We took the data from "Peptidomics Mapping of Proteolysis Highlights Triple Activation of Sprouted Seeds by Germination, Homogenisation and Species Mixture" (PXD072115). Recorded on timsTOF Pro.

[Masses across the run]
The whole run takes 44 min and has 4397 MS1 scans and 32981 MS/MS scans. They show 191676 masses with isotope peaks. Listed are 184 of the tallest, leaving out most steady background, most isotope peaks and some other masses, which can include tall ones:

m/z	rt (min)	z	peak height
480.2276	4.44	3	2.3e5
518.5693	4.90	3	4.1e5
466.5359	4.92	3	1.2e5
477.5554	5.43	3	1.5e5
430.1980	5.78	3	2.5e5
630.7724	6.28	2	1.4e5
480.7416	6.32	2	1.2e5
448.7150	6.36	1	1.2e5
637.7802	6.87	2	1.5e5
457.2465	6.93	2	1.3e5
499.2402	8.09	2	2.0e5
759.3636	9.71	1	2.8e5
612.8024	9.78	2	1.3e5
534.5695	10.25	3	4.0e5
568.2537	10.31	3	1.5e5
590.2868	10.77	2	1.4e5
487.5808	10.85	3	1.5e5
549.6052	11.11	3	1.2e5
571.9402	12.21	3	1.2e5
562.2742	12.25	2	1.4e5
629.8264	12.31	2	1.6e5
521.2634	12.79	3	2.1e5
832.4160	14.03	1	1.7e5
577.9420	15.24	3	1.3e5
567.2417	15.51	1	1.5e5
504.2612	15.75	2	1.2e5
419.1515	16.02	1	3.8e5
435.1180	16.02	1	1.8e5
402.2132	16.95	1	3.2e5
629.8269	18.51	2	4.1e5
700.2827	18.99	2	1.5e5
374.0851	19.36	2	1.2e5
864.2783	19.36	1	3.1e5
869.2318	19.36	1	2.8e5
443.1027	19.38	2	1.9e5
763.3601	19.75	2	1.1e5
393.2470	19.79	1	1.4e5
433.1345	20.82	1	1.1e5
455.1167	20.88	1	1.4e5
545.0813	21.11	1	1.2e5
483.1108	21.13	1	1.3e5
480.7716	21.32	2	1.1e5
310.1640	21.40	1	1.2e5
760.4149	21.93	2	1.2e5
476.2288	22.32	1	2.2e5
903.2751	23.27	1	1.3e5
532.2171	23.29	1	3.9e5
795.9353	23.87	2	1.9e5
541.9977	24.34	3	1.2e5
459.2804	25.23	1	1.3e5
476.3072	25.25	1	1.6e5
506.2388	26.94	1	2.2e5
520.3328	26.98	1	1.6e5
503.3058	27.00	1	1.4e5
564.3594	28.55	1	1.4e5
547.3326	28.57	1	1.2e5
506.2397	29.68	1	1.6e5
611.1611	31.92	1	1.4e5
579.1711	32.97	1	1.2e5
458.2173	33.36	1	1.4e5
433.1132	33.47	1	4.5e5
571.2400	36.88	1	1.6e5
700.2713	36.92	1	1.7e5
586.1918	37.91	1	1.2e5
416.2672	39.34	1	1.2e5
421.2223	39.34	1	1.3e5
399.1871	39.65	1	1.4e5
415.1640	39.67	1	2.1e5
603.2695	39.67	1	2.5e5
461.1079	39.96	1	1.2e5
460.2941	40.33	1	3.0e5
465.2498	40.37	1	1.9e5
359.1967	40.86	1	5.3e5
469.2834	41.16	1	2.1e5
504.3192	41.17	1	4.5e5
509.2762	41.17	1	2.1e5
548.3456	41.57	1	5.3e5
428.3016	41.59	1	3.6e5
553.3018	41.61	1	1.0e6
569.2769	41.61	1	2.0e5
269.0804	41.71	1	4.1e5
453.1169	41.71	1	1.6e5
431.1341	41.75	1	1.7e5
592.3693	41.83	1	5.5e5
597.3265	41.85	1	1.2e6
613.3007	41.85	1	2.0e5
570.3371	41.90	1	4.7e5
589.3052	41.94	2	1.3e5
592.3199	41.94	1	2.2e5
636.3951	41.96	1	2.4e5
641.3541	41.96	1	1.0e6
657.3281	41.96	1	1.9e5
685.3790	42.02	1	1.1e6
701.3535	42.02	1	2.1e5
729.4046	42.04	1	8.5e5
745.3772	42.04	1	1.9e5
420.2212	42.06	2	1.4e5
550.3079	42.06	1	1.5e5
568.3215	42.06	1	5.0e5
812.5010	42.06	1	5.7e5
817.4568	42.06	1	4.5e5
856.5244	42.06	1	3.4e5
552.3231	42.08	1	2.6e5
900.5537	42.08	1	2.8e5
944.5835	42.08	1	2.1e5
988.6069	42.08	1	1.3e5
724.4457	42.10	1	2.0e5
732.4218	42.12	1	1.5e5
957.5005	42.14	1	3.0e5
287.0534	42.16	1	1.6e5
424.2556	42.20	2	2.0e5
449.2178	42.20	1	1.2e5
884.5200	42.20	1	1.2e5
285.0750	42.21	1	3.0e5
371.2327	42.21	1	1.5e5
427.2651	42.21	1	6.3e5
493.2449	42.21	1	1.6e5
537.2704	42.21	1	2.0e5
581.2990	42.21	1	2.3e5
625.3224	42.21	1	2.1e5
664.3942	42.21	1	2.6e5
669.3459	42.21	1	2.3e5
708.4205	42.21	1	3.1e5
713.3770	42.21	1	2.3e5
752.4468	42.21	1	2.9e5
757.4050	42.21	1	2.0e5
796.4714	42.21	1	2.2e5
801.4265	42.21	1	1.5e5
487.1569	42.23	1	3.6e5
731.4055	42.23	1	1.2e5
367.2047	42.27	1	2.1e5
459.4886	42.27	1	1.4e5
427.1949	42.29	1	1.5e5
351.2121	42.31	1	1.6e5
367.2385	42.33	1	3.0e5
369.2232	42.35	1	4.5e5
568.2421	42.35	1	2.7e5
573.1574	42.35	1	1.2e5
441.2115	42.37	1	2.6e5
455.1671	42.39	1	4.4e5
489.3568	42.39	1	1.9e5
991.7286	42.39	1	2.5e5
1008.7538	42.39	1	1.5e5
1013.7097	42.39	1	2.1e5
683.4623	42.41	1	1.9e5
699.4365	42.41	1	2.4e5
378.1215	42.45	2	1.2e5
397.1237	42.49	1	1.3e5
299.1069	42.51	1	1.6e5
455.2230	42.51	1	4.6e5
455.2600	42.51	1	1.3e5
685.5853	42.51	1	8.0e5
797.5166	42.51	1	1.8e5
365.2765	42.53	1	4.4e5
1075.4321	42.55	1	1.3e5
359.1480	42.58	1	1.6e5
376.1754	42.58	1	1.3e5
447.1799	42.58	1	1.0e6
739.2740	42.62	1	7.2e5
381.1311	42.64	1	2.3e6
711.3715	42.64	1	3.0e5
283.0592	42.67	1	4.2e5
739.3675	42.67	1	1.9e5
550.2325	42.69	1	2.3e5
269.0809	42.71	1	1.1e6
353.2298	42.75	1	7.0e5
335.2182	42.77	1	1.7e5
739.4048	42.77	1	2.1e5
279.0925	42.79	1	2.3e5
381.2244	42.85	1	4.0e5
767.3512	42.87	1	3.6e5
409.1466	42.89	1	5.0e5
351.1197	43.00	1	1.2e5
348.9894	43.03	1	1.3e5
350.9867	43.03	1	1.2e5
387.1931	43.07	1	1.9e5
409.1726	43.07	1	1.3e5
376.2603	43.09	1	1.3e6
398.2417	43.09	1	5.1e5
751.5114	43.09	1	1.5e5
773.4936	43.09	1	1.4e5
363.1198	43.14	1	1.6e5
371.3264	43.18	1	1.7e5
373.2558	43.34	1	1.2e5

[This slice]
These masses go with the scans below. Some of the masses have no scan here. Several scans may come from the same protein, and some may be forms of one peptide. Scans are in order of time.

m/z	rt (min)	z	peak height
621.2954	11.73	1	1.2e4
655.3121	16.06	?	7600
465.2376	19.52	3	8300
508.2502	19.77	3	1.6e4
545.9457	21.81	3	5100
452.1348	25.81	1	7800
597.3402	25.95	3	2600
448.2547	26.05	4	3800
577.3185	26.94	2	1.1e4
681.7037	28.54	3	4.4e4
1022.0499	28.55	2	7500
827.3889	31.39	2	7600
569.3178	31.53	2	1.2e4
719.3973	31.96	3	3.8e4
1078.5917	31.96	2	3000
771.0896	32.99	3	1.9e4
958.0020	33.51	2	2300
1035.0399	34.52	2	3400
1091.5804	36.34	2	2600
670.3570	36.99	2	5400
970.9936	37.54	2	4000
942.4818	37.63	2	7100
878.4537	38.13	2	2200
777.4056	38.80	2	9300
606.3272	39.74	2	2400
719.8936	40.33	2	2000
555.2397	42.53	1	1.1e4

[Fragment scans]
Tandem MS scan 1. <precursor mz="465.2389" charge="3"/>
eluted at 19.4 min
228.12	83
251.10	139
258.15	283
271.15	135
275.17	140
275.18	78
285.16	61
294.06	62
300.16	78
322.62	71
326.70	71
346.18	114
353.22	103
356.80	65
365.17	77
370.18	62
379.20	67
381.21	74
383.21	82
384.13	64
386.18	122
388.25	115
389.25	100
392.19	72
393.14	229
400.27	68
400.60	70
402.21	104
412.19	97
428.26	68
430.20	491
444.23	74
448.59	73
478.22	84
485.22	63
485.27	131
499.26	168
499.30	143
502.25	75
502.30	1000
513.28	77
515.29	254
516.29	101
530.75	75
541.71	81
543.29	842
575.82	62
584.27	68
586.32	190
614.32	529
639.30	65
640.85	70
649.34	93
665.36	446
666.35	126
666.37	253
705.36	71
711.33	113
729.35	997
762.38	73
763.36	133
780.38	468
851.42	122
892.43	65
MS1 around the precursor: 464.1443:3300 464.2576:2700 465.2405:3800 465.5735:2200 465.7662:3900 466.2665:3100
Suggested sequence: DGRTLADYNIQK, probability 99%
Source protein: Polyubiquitin (PU1, P69322, Pisum sativum)
What each peak is:
258.15: y2-NH3+
275.17: y2+
300.16: LAD internal
365.17: b7++
388.25: y3+
393.14: DYN internal
402.21: a4+
412.19: b4-H2O+
428.26: GRTL internal
430.20: b4+
485.27: y4-NH3+
502.30: y4+
515.29: a5+
543.29: b5+
614.32: b6+
665.36: y5+
711.33: b7-H2O+
729.35: b7+
762.38: y6-H2O+
763.36: y6-NH3+
780.38: y6+
851.42: y7+
892.43: b8+

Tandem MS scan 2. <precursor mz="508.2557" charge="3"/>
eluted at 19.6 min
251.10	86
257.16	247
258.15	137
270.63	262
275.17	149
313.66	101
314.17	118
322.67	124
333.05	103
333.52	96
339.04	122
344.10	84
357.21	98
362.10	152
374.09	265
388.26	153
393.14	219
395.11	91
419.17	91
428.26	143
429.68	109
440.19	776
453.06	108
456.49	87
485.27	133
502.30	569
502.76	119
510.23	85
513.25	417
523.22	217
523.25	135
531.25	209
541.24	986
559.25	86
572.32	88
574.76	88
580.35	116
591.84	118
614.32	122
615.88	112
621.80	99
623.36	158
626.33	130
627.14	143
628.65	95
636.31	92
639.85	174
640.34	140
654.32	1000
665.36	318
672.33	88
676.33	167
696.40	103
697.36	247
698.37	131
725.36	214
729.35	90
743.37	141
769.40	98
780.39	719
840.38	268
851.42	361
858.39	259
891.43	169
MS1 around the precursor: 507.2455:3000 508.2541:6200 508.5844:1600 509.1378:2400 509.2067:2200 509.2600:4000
Against scan 1, this peptide measures about 129.05 Da heavier. Shared peaks include that scan's y2+, y3+, y4+, y5+, y6+ and y7+. Shifted by that mass: scan 1's b4+ to 559.25 (b5+ here), b5+ to 672.33 (b6+ here), b6+ to 743.37 (b7+ here), b7+ to 858.39 (b8+ here).
Suggested sequence: EDGRTLADYNIQK, probability 99%
Source protein: Polyubiquitin (PU1, P69322, Pisum sativum)
What each peak is:
257.16: y2-H2O+
258.15: y2-NH3+
275.17: y2+
388.26: y3+
393.14: DYN internal
428.26: GRTL internal
440.19: b4-H2O+
485.27: y4-NH3+
502.30: y4+
531.25: a5+
541.24: b5-H2O+
559.25: b5+
639.85: y11++
654.32: b6-H2O+
665.36: y5+
672.33: b6+
697.36: y12++
725.36: b7-H2O+
743.37: b7+
780.39: y6+
840.38: b8-H2O+
851.42: y7+
858.39: b8+

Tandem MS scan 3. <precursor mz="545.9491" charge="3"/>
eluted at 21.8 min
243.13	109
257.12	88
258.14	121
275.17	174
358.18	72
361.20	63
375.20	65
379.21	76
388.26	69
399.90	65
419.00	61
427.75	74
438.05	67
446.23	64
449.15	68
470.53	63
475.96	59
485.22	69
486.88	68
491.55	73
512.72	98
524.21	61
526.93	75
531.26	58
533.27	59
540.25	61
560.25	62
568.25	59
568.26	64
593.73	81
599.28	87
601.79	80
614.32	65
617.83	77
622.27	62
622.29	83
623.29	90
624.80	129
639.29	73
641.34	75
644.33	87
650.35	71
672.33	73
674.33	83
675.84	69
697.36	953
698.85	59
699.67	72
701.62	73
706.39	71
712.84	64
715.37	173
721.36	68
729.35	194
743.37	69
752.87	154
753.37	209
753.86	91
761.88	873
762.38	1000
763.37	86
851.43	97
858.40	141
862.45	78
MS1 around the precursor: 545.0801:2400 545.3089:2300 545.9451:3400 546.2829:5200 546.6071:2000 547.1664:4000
Compared with scan 2, this peptide measures about 113.08 Da heavier. The peaks in common include that scan's y2+, y3+, y7+ and y12++. Shifted by that mass: that scan's b5+ to 672.33 (b6+ here).
Suggested sequence: LEDGRTLADYNIQK, probability 90%
Source protein: Polyubiquitin (PU1, P69322, Pisum sativum)
What each peak is:
243.13: b2+
258.14: y2-NH3+
275.17: y2+
388.26: y3+
624.80: b11++
644.33: a6+
672.33: b6+
697.36: y12++
752.87: y13-H2O++
753.37: y13-NH3++
761.88: y13++
762.38: y6-H2O+
763.37: y6-NH3+
851.43: y7+

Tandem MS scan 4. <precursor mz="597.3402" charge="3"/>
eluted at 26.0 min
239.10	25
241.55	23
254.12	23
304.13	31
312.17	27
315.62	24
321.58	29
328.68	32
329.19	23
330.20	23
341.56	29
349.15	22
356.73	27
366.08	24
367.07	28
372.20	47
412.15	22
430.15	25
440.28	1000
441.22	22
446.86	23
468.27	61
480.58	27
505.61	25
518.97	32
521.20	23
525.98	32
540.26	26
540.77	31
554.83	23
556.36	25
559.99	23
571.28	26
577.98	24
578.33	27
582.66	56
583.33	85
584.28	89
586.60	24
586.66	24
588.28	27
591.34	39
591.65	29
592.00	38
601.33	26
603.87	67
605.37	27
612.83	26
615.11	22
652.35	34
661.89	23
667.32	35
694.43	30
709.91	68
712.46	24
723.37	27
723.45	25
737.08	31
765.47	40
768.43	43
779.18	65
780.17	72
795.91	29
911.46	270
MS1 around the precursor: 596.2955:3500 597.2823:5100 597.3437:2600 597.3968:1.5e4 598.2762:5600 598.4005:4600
Suggested sequence: TNRPDVLDPALLRPGR, probability 90%
Source protein: 26S proteasome regulatory subunit S10B homolog B-like (LOC101513175, A0A1S2Y7X7)
What each peak is:
312.17: y3-NH3+
329.19: y3+
372.20: b3+
440.28: y8++
468.27: y4-NH3+
584.28: b5+
591.34: prec-H2O+++
591.65: prec-NH3+++
603.87: y11++
694.43: y6-NH3+
709.91: y13++
765.47: y7-NH3+
911.46: b8+

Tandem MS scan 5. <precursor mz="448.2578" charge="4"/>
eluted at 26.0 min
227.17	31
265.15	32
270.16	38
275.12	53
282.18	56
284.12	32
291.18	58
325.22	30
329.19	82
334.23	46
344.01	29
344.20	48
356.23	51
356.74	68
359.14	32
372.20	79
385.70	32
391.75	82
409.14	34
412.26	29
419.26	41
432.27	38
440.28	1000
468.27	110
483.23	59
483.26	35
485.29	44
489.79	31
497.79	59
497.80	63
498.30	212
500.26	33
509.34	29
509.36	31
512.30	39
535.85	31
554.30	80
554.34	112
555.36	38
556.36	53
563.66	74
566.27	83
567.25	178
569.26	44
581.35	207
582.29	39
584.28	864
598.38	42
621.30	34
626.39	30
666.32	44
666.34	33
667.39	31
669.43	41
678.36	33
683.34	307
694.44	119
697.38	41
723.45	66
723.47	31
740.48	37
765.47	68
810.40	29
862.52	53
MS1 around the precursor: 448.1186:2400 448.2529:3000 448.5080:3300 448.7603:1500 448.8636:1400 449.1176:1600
The same neutral mass as scan 4, at another charge and at about the same time. The peaks in common include that scan's b3+, b5+, y3+ and y8++.
Suggested sequence: TNRPDVLDPALLRPGR, probability 99%
Source protein: 26S proteasome regulatory subunit S10B homolog B-like (LOC101513175, A0A1S2Y7X7)
What each peak is:
282.18: PAL internal
284.12: b5-NH3++
291.18: y5-NH3++
329.19: y3+
344.20: a3+
356.23: y6++
372.20: b3+
391.75: y7++
440.28: y8++
468.27: y4-NH3+
483.23: NRPD internal
485.29: y4+
497.79: y9++
554.34: y10++
563.66: y15+++
566.27: b5-H2O+
567.25: b5-NH3+
581.35: y5-NH3+
584.28: b5+
598.38: y5+
666.32: b6-NH3+
683.34: b6+
694.44: y6-NH3+
765.47: y7-NH3+
862.52: y8-NH3+

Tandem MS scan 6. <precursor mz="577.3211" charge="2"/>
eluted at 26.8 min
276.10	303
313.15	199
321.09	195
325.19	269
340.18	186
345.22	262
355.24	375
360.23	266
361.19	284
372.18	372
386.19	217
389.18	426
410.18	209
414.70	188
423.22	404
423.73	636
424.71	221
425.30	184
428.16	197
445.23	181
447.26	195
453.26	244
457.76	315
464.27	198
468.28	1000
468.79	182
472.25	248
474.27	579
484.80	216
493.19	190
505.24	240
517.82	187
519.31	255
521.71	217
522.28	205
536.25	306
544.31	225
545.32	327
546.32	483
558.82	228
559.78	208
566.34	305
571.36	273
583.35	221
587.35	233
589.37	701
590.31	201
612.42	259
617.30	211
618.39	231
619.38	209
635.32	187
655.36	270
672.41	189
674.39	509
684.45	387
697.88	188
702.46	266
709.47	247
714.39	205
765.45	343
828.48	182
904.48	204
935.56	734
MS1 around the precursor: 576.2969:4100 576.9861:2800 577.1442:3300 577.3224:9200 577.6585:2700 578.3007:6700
Suggested sequence: M(ox)QIFVKTLTG, probability 35%
Source protein: Polyubiquitin (PU1, P69322, Pisum sativum), if the peptide is right
What each peak is:
276.10: b2+
325.19: b3-CH4SO+
361.19: a3+
389.18: b3+
423.73: b7-H2O++
519.31: y5+
536.25: b4+
545.32: prec-CH4SO++
617.30: b5-H2O+
618.39: y6+
635.32: b5+
765.45: y7+

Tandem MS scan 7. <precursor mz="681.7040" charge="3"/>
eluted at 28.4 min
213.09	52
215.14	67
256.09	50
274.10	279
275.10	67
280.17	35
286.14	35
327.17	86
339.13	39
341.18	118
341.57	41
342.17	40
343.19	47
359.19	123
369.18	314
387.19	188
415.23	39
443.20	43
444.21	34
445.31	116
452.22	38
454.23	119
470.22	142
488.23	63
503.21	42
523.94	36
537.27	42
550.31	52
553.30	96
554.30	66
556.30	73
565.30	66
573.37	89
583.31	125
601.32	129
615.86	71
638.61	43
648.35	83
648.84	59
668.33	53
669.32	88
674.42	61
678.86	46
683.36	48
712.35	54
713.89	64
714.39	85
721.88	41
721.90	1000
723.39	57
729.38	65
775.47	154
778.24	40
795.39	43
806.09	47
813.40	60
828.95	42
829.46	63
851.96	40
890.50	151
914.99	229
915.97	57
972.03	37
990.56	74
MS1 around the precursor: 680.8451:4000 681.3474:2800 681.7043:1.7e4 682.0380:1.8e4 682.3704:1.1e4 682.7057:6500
Suggested sequence: TIGDTIPDLQVDTTQGKIK, probability 99%
Source protein: Peroxiredoxin (LOC101507526, A0A1S2YGY5)
What each peak is:
213.09: PD internal
215.14: b2+
286.14: IGD internal
359.19: a4+
369.18: b4-H2O+
387.19: b4+
415.23: TQGK internal
445.31: y4+
454.23: PDLQ internal
470.22: b5-H2O+
488.23: b5+
550.31: y10-H2O++
553.30: PDLQV internal
573.37: y5+
583.31: b6-H2O+
601.32: b6+
615.86: y11++
668.33: PDLQVD internal
674.42: y6+
721.90: y13++
775.47: y7+
795.39: b8-H2O+
813.40: b8+
828.95: y15++
829.46: y15++ iso1
890.50: y8+
914.99: y17++

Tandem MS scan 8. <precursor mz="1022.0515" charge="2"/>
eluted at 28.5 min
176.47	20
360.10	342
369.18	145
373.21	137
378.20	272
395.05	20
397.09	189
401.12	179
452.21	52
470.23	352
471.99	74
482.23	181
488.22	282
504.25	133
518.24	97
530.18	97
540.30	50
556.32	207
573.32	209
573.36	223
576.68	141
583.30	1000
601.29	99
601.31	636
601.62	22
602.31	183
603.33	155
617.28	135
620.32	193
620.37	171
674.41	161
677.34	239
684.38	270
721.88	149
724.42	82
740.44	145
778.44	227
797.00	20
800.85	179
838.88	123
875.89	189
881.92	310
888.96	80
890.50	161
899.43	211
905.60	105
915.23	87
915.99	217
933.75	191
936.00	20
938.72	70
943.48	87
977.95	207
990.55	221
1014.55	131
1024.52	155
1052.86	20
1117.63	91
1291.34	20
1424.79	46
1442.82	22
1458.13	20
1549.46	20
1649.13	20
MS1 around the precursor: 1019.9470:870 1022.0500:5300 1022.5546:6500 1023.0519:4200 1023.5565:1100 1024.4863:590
Same neutral mass as scan 7, in a different charge state and at about the same time. Shared peaks include scan 7's b6+, y5+, y6+ and y8+.
Suggested sequence: TIGDTIPDLQVDTTQGKIK, probability 65%
Source protein: Peroxiredoxin (LOC101507526, A0A1S2YGY5), if the peptide is right
What each peak is:
369.18: b4-H2O+
470.23: b5-H2O+
573.32: a6+
573.36: y5+
583.30: b6-H2O+
601.31: b6+
674.41: y6+
778.44: y14++
890.50: y8+
1117.63: y10+
1424.79: y13-H2O+

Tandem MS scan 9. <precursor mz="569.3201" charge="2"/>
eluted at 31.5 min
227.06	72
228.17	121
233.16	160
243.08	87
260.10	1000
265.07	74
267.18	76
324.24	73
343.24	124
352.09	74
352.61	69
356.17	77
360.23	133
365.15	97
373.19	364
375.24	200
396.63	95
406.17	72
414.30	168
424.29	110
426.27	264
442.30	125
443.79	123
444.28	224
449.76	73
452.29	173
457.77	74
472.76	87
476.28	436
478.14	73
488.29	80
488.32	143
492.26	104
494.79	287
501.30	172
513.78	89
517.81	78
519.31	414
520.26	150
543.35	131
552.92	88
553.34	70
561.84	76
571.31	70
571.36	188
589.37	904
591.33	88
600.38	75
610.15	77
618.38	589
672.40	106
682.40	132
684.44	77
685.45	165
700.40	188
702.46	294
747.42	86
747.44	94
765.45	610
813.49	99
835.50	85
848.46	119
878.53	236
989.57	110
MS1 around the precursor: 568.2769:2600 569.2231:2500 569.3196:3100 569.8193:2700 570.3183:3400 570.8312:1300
Suggested sequence: MQIFVKTLTG, probability 99%
Source protein: Polyubiquitin (PU1, P69322, Pisum sativum)
What each peak is:
228.17: VK internal
243.08: b2-NH3+
260.10: b2+
343.24: KTL internal
360.23: IFV internal
373.19: b3+
375.24: FVK internal
442.30: VKTL internal
444.28: KTLT internal
472.76: b8-NH3++
476.28: FVKT internal
488.29: QIFV internal
488.32: IFVK internal
492.26: a4+
494.79: y9-H2O++
501.30: y5-H2O+
519.31: y5+
520.26: b4+
600.38: y6-H2O+
618.38: y6+
747.42: b6+
747.44: y7-H2O+
765.45: y7+
848.46: b7+
878.53: y8+
989.57: y9-NH3+

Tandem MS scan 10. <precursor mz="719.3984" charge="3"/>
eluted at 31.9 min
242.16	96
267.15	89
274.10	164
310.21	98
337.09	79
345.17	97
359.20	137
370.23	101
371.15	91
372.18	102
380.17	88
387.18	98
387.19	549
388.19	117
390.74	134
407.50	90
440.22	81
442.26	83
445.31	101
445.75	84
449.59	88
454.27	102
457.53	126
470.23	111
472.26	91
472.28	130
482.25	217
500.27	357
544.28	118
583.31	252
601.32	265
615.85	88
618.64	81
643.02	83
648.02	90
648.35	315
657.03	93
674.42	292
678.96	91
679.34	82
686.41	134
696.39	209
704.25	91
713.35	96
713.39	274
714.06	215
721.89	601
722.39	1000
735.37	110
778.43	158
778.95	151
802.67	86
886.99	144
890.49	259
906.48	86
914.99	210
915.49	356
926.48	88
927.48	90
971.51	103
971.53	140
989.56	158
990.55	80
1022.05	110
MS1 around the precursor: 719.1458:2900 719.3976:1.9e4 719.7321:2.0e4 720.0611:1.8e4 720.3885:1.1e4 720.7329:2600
Relative to scan 7, this peptide measures about 113.08 Da heavier. The peaks in common include that scan's y4+, y6+, y8+, y11++, y13++ and y17++. Shifted by that mass: that scan's b4+ to 500.27 (b5+ here), b5+ to 601.32 (b6+ here), b8+ to 926.48 (b9+ here).
Suggested sequence: LTIGDTIPDLQVDTTQGKIK, probability 99%
Source protein: Peroxiredoxin (LOC101507526, A0A1S2YGY5)
What each peak is:
274.10: GDT internal
310.21: b3-H2O+
387.19: TIGD internal
445.31: y4+
445.75: y8++
472.28: a5+
482.25: b5-H2O+
500.27: b5+
583.31: b6-H2O+
601.32: b6+
615.85: y11++
648.02: y18+++
674.42: y6+
696.39: b7-H2O+
713.39: prec-H2O+++
721.89: y13++
722.39: y13++ iso1
778.43: y14++
890.49: y8+
914.99: y17++
915.49: y17++ iso1
926.48: b9+
927.48: b9+ iso1
971.53: y18++
989.56: y9+
1022.05: y19++

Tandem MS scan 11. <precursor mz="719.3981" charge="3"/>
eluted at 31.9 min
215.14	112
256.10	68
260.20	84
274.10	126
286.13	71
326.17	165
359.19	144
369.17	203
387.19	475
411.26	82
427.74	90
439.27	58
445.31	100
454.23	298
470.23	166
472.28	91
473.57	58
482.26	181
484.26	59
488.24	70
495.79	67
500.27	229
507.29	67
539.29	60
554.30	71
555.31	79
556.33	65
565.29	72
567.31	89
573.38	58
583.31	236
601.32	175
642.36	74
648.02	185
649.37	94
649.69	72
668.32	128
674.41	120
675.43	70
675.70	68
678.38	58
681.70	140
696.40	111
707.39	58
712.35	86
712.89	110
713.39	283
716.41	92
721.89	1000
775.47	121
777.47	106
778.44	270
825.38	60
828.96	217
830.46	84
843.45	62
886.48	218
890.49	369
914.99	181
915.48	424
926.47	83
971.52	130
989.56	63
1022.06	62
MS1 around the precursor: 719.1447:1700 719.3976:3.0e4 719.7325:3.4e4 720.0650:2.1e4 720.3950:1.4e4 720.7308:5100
Same precursor as scan 10 and at about the same time. Recurring here: scan 10's y8+, y9+, y13++, y14++, y17++, y18++, y18+++ and y19++.
Suggested sequence: LTIGDTIPDLQVDTTQGKIK, probability 99%
Source protein: Peroxiredoxin (LOC101507526, A0A1S2YGY5)
What each peak is:
215.14: b2+
260.20: y2+
326.17: IPD internal
387.19: TIGD internal
445.31: y4+
454.23: PDLQ internal
472.28: a5+
482.26: b5-H2O+
500.27: b5+
573.38: y5+
583.31: b6-H2O+
601.32: b6+
648.02: y18+++
668.32: PDLQVD internal
674.41: y6+
681.70: y19+++
696.40: b7-H2O+
712.89: y13-H2O++
713.39: prec-H2O+++
721.89: y13++
775.47: y7+
778.44: y14++
828.96: y15++
886.48: y16++
890.49: y8+
914.99: y17++
926.47: b9+
971.52: y18++
989.56: y9+
1022.06: y19++

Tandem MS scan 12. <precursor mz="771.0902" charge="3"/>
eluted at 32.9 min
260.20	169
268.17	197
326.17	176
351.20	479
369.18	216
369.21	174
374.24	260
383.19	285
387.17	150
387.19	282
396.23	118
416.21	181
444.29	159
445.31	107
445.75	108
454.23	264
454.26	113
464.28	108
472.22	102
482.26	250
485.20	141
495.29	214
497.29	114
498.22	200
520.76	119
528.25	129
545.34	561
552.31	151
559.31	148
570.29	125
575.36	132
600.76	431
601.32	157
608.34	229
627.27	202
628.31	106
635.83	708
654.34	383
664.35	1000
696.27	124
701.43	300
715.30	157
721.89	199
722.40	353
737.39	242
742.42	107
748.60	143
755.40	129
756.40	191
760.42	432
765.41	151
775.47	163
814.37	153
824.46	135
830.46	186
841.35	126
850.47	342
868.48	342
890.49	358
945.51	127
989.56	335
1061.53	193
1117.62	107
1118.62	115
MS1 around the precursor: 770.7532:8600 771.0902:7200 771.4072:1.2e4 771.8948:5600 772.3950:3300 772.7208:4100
Suggested sequence: PGLTIGDTIPDLQVDTTQGKIK isolated at M+1, probability 98%
Source protein: Peroxiredoxin (LOC101507526, A0A1S2YGY5)
What each peak is:
260.20: y2+
268.17: b3+
326.17: IPD internal
351.20: b4-H2O+
369.21: b4+
387.19: TIGD internal
445.31: y4+
445.75: y8++
454.23: PDLQ internal
464.28: b5-H2O+
495.29: y9++
559.31: y10++
654.34: b7+
721.89: y13++
722.40: y13++ iso1
737.39: b8-H2O+
755.40: b8+
756.40: b8+ iso1
775.47: y7+
850.47: b9-H2O+
868.48: b9+
890.49: y8+
989.56: y9+
1117.62: y10+

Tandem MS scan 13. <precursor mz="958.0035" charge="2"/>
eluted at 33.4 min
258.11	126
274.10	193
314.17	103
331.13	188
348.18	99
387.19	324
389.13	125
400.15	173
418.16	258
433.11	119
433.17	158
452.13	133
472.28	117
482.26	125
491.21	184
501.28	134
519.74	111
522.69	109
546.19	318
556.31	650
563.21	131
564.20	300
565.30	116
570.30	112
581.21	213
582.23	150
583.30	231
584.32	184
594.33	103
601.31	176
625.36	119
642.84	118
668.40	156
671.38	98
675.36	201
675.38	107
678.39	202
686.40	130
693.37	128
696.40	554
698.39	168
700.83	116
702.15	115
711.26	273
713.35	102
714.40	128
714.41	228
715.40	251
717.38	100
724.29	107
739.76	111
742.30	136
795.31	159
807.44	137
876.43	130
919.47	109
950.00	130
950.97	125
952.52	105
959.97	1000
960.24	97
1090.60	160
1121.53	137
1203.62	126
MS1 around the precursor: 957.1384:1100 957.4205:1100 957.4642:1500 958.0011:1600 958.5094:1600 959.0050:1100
Suggested sequence: LTIGDTIPDLQVDTTQGK, probability 30%
Source protein: Peroxiredoxin (LOC101507526, A0A1S2YGY5), if the peptide is right
What each peak is:
482.26: b5-H2O+
583.30: b6-H2O+
601.31: b6+
696.40: b7-H2O+
714.40: b7+
876.43: y8+

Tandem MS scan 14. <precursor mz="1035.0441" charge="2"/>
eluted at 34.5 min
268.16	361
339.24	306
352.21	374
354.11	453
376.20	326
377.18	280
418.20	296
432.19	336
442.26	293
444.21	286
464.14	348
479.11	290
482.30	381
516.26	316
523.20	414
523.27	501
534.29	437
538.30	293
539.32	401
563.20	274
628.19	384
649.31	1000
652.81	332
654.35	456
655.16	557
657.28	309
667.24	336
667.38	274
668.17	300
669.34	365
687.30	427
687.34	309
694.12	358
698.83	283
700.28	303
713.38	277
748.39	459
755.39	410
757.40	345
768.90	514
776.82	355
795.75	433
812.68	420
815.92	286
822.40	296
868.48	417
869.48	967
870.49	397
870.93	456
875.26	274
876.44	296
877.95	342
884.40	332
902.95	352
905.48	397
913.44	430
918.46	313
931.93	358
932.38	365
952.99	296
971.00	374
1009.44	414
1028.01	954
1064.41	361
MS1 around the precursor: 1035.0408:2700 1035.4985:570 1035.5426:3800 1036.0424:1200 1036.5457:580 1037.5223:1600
Suggested sequence: PGLTIGDTIPDLQVDTTQGK, probability 99%
Source protein: Peroxiredoxin (LOC101507526, A0A1S2YGY5)
What each peak is:
268.16: b3+
482.30: b5+
534.29: y5+
539.32: b6+
649.31: y6+
654.35: b7+
748.39: y7+
755.39: b8+
868.48: b9+
876.44: y8+

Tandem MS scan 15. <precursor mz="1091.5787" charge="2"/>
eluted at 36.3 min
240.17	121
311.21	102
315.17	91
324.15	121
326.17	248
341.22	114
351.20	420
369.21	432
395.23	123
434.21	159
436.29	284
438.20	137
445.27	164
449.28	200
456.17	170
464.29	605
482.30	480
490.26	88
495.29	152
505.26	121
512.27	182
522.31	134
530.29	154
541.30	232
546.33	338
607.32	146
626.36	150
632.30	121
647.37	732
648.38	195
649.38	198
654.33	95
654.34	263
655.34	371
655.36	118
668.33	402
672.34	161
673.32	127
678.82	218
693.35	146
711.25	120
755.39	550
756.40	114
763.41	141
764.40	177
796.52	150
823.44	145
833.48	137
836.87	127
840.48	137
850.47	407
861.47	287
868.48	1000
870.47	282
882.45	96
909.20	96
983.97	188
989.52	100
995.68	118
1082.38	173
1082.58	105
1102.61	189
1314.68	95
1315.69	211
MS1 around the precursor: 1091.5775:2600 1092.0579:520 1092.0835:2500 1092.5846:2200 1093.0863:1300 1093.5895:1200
Compared with scan 14, the neutral mass is about 113.07 Da heavier. Shared peaks include scan 14's b5+, b7+, b8+ and b9+. Moved by the same mass: scan 14's y5+ to 647.37 (y6+ here), y7+ to 861.47 (y8+ here), y8+ to 989.52 (y9+ here).
Suggested sequence: PGLTIGDTIPDLQVDTTQGKI, probability 99%
Source protein: Peroxiredoxin (LOC101507526, A0A1S2YGY5)
What each peak is:
240.17: a3+
341.22: a4+
351.20: b4-H2O+
369.21: b4+
445.27: y4+
464.29: b5-H2O+
482.30: b5+
546.33: y5+
647.37: y6+
654.34: b7+
668.33: PDLQVD internal
755.39: b8+
756.40: y14-NH3++
840.48: a9+
850.47: b9-H2O+
861.47: y8+
868.48: b9+
989.52: y9+
1082.58: prec-H2O++
1102.61: y10+
1314.68: y12+

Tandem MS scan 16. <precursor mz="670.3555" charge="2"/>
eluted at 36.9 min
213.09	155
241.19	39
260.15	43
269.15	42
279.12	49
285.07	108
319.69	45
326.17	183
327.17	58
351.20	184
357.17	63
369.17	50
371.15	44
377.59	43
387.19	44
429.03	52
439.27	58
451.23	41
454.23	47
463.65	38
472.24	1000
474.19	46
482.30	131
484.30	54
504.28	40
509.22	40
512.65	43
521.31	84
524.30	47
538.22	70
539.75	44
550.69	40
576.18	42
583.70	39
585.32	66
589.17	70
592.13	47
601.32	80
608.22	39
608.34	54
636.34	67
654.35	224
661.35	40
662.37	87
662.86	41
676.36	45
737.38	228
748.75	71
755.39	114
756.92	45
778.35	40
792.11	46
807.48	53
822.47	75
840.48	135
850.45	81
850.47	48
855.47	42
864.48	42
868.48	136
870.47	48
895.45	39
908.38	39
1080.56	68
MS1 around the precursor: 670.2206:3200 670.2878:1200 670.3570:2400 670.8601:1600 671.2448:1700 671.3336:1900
Relative to scan 14, this peptide measures about 729.38 Da lighter. Recurring here: scan 14's b5+, b7+, b8+ and b9+.
Suggested sequence: PGLTIGDTIPDLQ, probability 90%
Source protein: Peroxiredoxin (LOC101507526, A0A1S2YGY5)
What each peak is:
213.09: PD internal
326.17: IPD internal
351.20: b4-H2O+
357.17: y3-H2O+
387.19: TIGD internal
454.23: y4-H2O+
472.24: y4+
482.30: b5+
521.31: b6-H2O+
585.32: y5+
636.34: b7-H2O+
654.35: b7+
661.35: prec-H2O++
737.38: b8-H2O+
755.39: b8+
840.48: a9+
850.47: b9-H2O+
868.48: b9+
1080.56: b11+

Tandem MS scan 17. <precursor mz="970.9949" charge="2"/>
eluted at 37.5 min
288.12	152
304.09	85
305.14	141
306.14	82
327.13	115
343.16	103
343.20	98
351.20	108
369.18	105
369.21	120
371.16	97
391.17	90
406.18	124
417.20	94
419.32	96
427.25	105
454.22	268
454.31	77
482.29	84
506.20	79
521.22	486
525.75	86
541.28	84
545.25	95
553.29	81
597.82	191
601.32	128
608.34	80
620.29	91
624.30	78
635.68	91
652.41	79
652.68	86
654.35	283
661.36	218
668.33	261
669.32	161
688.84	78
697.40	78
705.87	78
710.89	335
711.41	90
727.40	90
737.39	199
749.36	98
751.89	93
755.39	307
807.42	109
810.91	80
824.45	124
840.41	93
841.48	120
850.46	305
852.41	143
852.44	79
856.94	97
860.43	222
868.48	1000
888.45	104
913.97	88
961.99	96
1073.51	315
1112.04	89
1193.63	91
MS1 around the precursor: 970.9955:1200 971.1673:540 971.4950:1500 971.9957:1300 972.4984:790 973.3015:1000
Compared with scan 14, this peptide measures about 128.10 Da lighter. Recurring here: scan 14's b5+, b7+, b8+ and b9+. Shifted by that mass: that scan's y6+ to 521.22 (y5+ here), y7+ to 620.29 (y6+ here).
Suggested sequence: PGLTIGDTIPDLQVDTTQG, probability 99%
Source protein: Peroxiredoxin (LOC101507526, A0A1S2YGY5)
What each peak is:
288.12: y3-NH3+
305.14: y3+
343.16: QVD internal
351.20: b4-H2O+
369.21: b4+
417.20: VDTT internal
482.29: b5+
521.22: y5+
553.29: PDLQV internal
620.29: y6+
654.35: b7+
727.40: a8+
737.39: b8-H2O+
755.39: b8+
850.46: b9-H2O+
868.48: b9+
961.99: prec-H2O++
1073.51: y10+
1193.63: b12+

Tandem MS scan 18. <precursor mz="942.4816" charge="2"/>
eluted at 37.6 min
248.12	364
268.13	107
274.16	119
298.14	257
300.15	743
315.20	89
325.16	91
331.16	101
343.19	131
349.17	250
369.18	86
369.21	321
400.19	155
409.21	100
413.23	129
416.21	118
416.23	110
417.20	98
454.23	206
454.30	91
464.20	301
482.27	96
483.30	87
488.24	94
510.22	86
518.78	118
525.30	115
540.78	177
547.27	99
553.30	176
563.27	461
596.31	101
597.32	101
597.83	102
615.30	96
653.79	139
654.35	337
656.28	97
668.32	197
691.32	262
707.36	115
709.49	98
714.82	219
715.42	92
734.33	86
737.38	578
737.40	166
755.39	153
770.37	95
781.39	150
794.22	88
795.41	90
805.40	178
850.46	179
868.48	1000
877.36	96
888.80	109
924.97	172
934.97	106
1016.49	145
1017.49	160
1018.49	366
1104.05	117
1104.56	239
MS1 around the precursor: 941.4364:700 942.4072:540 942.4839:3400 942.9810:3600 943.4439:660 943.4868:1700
Compared with scan 17, the neutral mass is about 57.03 Da lighter. The peaks in common include that scan's b4+, b7+, b8+ and b9+. Moved by the same mass: that scan's y3+ to 248.12 (y2+ here), y5+ to 464.20 (y4+ here), y6+ to 563.27 (y5+ here), y10+ to 1016.49 (y9+ here).
Suggested sequence: PGLTIGDTIPDLQVDTTQ, probability 99%
Source protein: Peroxiredoxin (LOC101507526, A0A1S2YGY5)
What each peak is:
248.12: y2+
331.16: y3-H2O+
349.17: y3+
369.21: b4+
417.20: VDTT internal
454.23: PDLQ internal
464.20: y4+
553.30: PDLQV internal
563.27: y5+
654.35: b7+
691.32: y6+
737.38: b8-H2O+
755.39: b8+
850.46: b9-H2O+
868.48: b9+
1016.49: y9+
1017.49: y9+ iso1

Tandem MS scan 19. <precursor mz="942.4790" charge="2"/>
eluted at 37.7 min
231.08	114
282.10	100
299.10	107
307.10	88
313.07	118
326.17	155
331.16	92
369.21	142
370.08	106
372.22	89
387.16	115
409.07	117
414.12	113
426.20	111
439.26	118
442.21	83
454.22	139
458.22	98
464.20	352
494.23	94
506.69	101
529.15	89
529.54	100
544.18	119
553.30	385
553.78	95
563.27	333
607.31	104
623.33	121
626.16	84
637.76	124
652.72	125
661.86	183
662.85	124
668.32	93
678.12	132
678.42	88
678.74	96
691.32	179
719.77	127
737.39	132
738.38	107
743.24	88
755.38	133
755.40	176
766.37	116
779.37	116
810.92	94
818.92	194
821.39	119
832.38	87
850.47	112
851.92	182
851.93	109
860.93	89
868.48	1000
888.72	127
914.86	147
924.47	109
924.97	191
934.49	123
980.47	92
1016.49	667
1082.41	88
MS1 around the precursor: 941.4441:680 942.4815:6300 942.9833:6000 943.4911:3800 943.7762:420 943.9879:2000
Same precursor as scan 18 and at about the same time. Recurring here: that scan's b4+, b8+, b9+, y4+, y5+, y6+ and y9+.
Suggested sequence: PGLTIGDTIPDLQVDTTQ, probability 90%
Source protein: Peroxiredoxin (LOC101507526, A0A1S2YGY5)
What each peak is:
331.16: y3-H2O+
369.21: b4+
439.26: IPDL internal
464.20: y4+
553.30: PDLQV internal
563.27: y5+
668.32: PDLQVD internal
691.32: y6+
737.39: b8-H2O+
755.40: b8+
850.47: b9-H2O+
868.48: b9+
1016.49: y9+

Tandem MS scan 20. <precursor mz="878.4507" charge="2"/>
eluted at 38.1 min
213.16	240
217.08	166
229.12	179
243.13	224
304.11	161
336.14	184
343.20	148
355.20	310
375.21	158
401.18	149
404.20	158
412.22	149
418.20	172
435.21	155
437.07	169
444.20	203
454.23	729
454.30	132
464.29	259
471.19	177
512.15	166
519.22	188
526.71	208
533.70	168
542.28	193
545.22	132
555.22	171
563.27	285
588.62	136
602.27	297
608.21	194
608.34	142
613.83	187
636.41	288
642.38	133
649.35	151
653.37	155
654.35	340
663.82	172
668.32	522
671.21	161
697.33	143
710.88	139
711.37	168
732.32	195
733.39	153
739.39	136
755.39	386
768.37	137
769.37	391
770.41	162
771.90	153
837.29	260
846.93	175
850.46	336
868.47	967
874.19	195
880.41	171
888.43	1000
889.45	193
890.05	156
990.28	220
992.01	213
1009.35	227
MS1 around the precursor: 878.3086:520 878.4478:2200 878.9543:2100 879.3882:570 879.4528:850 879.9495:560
Against scan 19, this peptide measures about 128.06 Da lighter. Shared peaks include scan 19's b8+ and b9+. Shifted by that mass: scan 19's y4+ to 336.14 (y3+ here), y5+ to 435.21 (y4+ here), y6+ to 563.27 (y5+ here), y9+ to 888.43 (y8+ here).
Suggested sequence: PGLTIGDTIPDLQVDTT, probability 90%
Source protein: Peroxiredoxin (LOC101507526, A0A1S2YGY5)
What each peak is:
336.14: y3+
435.21: y4+
454.23: PDLQ internal
464.29: b5-H2O+
563.27: y5+
654.35: b7+
668.32: PDLQVD internal
755.39: b8+
850.46: b9-H2O+
868.47: b9+
888.43: y8+

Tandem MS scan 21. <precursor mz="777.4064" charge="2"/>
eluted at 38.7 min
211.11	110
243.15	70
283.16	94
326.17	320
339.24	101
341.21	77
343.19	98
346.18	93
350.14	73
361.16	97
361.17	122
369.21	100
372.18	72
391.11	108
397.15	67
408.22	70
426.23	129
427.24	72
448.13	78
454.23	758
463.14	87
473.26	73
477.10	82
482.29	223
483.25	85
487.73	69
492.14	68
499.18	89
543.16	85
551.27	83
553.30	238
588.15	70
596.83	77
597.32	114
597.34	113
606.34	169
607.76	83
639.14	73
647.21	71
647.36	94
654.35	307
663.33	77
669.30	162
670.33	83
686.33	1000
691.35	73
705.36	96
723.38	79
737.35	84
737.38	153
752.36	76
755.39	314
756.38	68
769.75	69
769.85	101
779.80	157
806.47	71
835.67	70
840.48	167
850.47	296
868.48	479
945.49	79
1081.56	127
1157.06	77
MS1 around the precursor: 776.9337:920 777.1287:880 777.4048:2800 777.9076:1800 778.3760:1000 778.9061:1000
Relative to scan 20, this peptide measures about 202.09 Da lighter. Recurring here: scan 20's b7+, b8+ and b9+. Shifted by that mass: scan 20's y5+ to 361.17 (y3+ here), y8+ to 686.33 (y6+ here).
Suggested sequence: PGLTIGDTIPDLQVD, probability 90%
Source protein: Peroxiredoxin (LOC101507526, A0A1S2YGY5)
What each peak is:
326.17: IPD internal
361.17: y3+
369.21: b4+
454.23: PDLQ internal
482.29: b5+
553.30: PDLQV internal
654.35: b7+
669.30: y6-NH3+
686.33: y6+
737.38: b8-H2O+
755.39: b8+
840.48: a9+
850.47: b9-H2O+
868.48: b9+

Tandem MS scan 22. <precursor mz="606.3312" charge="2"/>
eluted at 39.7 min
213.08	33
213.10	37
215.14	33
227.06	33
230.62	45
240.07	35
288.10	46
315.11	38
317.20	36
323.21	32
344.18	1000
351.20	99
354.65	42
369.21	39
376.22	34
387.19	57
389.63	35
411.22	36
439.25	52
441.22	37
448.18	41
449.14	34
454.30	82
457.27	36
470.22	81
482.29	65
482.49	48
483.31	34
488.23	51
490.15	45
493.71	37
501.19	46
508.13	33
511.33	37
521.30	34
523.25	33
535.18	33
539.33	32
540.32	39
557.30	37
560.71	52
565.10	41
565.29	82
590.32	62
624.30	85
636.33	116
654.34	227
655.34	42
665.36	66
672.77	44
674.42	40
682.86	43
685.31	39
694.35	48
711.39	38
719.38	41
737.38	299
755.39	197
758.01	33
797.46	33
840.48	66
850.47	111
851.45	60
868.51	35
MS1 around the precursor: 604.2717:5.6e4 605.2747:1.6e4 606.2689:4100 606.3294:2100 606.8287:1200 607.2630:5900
Relative to scan 16, the neutral mass is about 128.05 Da lighter. Recurring here: scan 16's b5+, b7+ and b8+. Moved by the same mass: scan 16's y5+ to 457.27 (y4+ here).
Suggested sequence: PGLTIGDTIPDL, probability 99%
Source protein: Peroxiredoxin (LOC101507526, A0A1S2YGY5)
What each peak is:
215.14: LT internal
344.18: y3+
351.20: b4-H2O+
369.21: b4+
387.19: TIGD internal
439.25: y4-H2O+
454.30: a5+
457.27: y4+
482.29: b5+
521.30: b6-H2O+
539.33: b6+
636.33: b7-H2O+
654.34: b7+
655.34: y6-H2O+
737.38: b8-H2O+
755.39: b8+
850.47: b9-H2O+

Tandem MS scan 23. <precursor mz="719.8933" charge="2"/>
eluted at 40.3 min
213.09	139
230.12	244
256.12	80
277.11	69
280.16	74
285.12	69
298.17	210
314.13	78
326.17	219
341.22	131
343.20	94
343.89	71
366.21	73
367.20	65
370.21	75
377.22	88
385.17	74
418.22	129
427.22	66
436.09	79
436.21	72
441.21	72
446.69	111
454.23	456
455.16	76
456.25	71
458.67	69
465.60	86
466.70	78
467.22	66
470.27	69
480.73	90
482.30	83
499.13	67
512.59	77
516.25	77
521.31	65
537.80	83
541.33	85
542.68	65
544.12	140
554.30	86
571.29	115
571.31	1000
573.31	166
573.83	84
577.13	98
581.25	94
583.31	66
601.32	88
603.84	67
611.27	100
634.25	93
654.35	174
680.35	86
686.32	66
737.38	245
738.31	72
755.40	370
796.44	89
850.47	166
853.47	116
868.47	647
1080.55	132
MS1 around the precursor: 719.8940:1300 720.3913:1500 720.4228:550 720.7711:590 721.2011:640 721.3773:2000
Compared with scan 16, the neutral mass is about 99.08 Da heavier. Shared peaks include scan 16's b5+, b7+, b8+, b9+ and b11+. Shifted by that mass: that scan's y4+ to 571.31 (y5+ here).
Suggested sequence: PGLTIGDTIPDLQV, probability 90%
Source protein: Peroxiredoxin (LOC101507526, A0A1S2YGY5)
What each peak is:
326.17: IPD internal
427.22: DTIP internal
454.23: PDLQ internal
456.25: y4-H2O+
482.30: b5+
521.31: b6-H2O+
571.31: y5+
654.35: b7+
737.38: b8-H2O+
755.40: b8+
850.47: b9-H2O+
868.47: b9+
1080.55: b11+

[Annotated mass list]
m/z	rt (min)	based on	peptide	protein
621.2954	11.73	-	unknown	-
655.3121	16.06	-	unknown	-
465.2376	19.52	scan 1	DGRTLADYNIQK	PU1
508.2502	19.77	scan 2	EDGRTLADYNIQK	PU1
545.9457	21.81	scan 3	LEDGRTLADYNIQK	PU1
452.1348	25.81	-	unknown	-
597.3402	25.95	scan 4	TNRPDVLDPALLRPGR	26S proteasome regulatory subunit S10B homolog B-like (A0A1S2Y7X7)
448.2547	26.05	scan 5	TNRPDVLDPALLRPGR	26S proteasome regulatory subunit S10B homolog B-like (A0A1S2Y7X7)
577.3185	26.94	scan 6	M(ox)QIFVKTLTG (only a guess)	PU1, if the peptide is right
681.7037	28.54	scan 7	TIGDTIPDLQVDTTQGKIK	Peroxiredoxin (A0A1S2YGY5)
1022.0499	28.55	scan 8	TIGDTIPDLQVDTTQGKIK (uncertain)	Peroxiredoxin (A0A1S2YGY5), if the peptide is right
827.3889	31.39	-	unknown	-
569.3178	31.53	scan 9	MQIFVKTLTG	PU1
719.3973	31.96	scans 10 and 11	LTIGDTIPDLQVDTTQGKIK	Peroxiredoxin (A0A1S2YGY5)
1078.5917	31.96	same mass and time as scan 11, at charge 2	LTIGDTIPDLQVDTTQGKIK	Peroxiredoxin (A0A1S2YGY5)
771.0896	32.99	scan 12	PGLTIGDTIPDLQVDTTQGKIK isolated at M+1	Peroxiredoxin (A0A1S2YGY5)
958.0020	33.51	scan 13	LTIGDTIPDLQVDTTQGK (only a guess)	Peroxiredoxin (A0A1S2YGY5), if the peptide is right
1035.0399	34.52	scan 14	PGLTIGDTIPDLQVDTTQGK	Peroxiredoxin (A0A1S2YGY5)
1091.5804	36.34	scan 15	PGLTIGDTIPDLQVDTTQGKI	Peroxiredoxin (A0A1S2YGY5)
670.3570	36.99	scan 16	PGLTIGDTIPDLQ	Peroxiredoxin (A0A1S2YGY5)
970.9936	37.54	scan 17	PGLTIGDTIPDLQVDTTQG	Peroxiredoxin (A0A1S2YGY5)
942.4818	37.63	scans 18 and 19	PGLTIGDTIPDLQVDTTQ	Peroxiredoxin (A0A1S2YGY5)
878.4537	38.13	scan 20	PGLTIGDTIPDLQVDTT	Peroxiredoxin (A0A1S2YGY5)
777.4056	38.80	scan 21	PGLTIGDTIPDLQVD	Peroxiredoxin (A0A1S2YGY5)
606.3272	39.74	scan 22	PGLTIGDTIPDL	Peroxiredoxin (A0A1S2YGY5)
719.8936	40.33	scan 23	PGLTIGDTIPDLQV	Peroxiredoxin (A0A1S2YGY5)
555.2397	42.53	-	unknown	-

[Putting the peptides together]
- Scans 1, 2, 3 and 9: 4 peptides of Polyubiquitin (PU1, P69322, Pisum sativum). These scans cover residues 1-10 and 50-63 of its 381 residues. Scan 6 may belong here too.
- Scans 7, 10, 11, 12, 14, 15, 16, 17, 18, 19, 20, 21, 22 and 23: 12 peptides of Peroxiredoxin (LOC101507526, A0A1S2YGY5). These scans cover residues 2-23 of its 218 residues. Scans 8 and 13 may belong here too.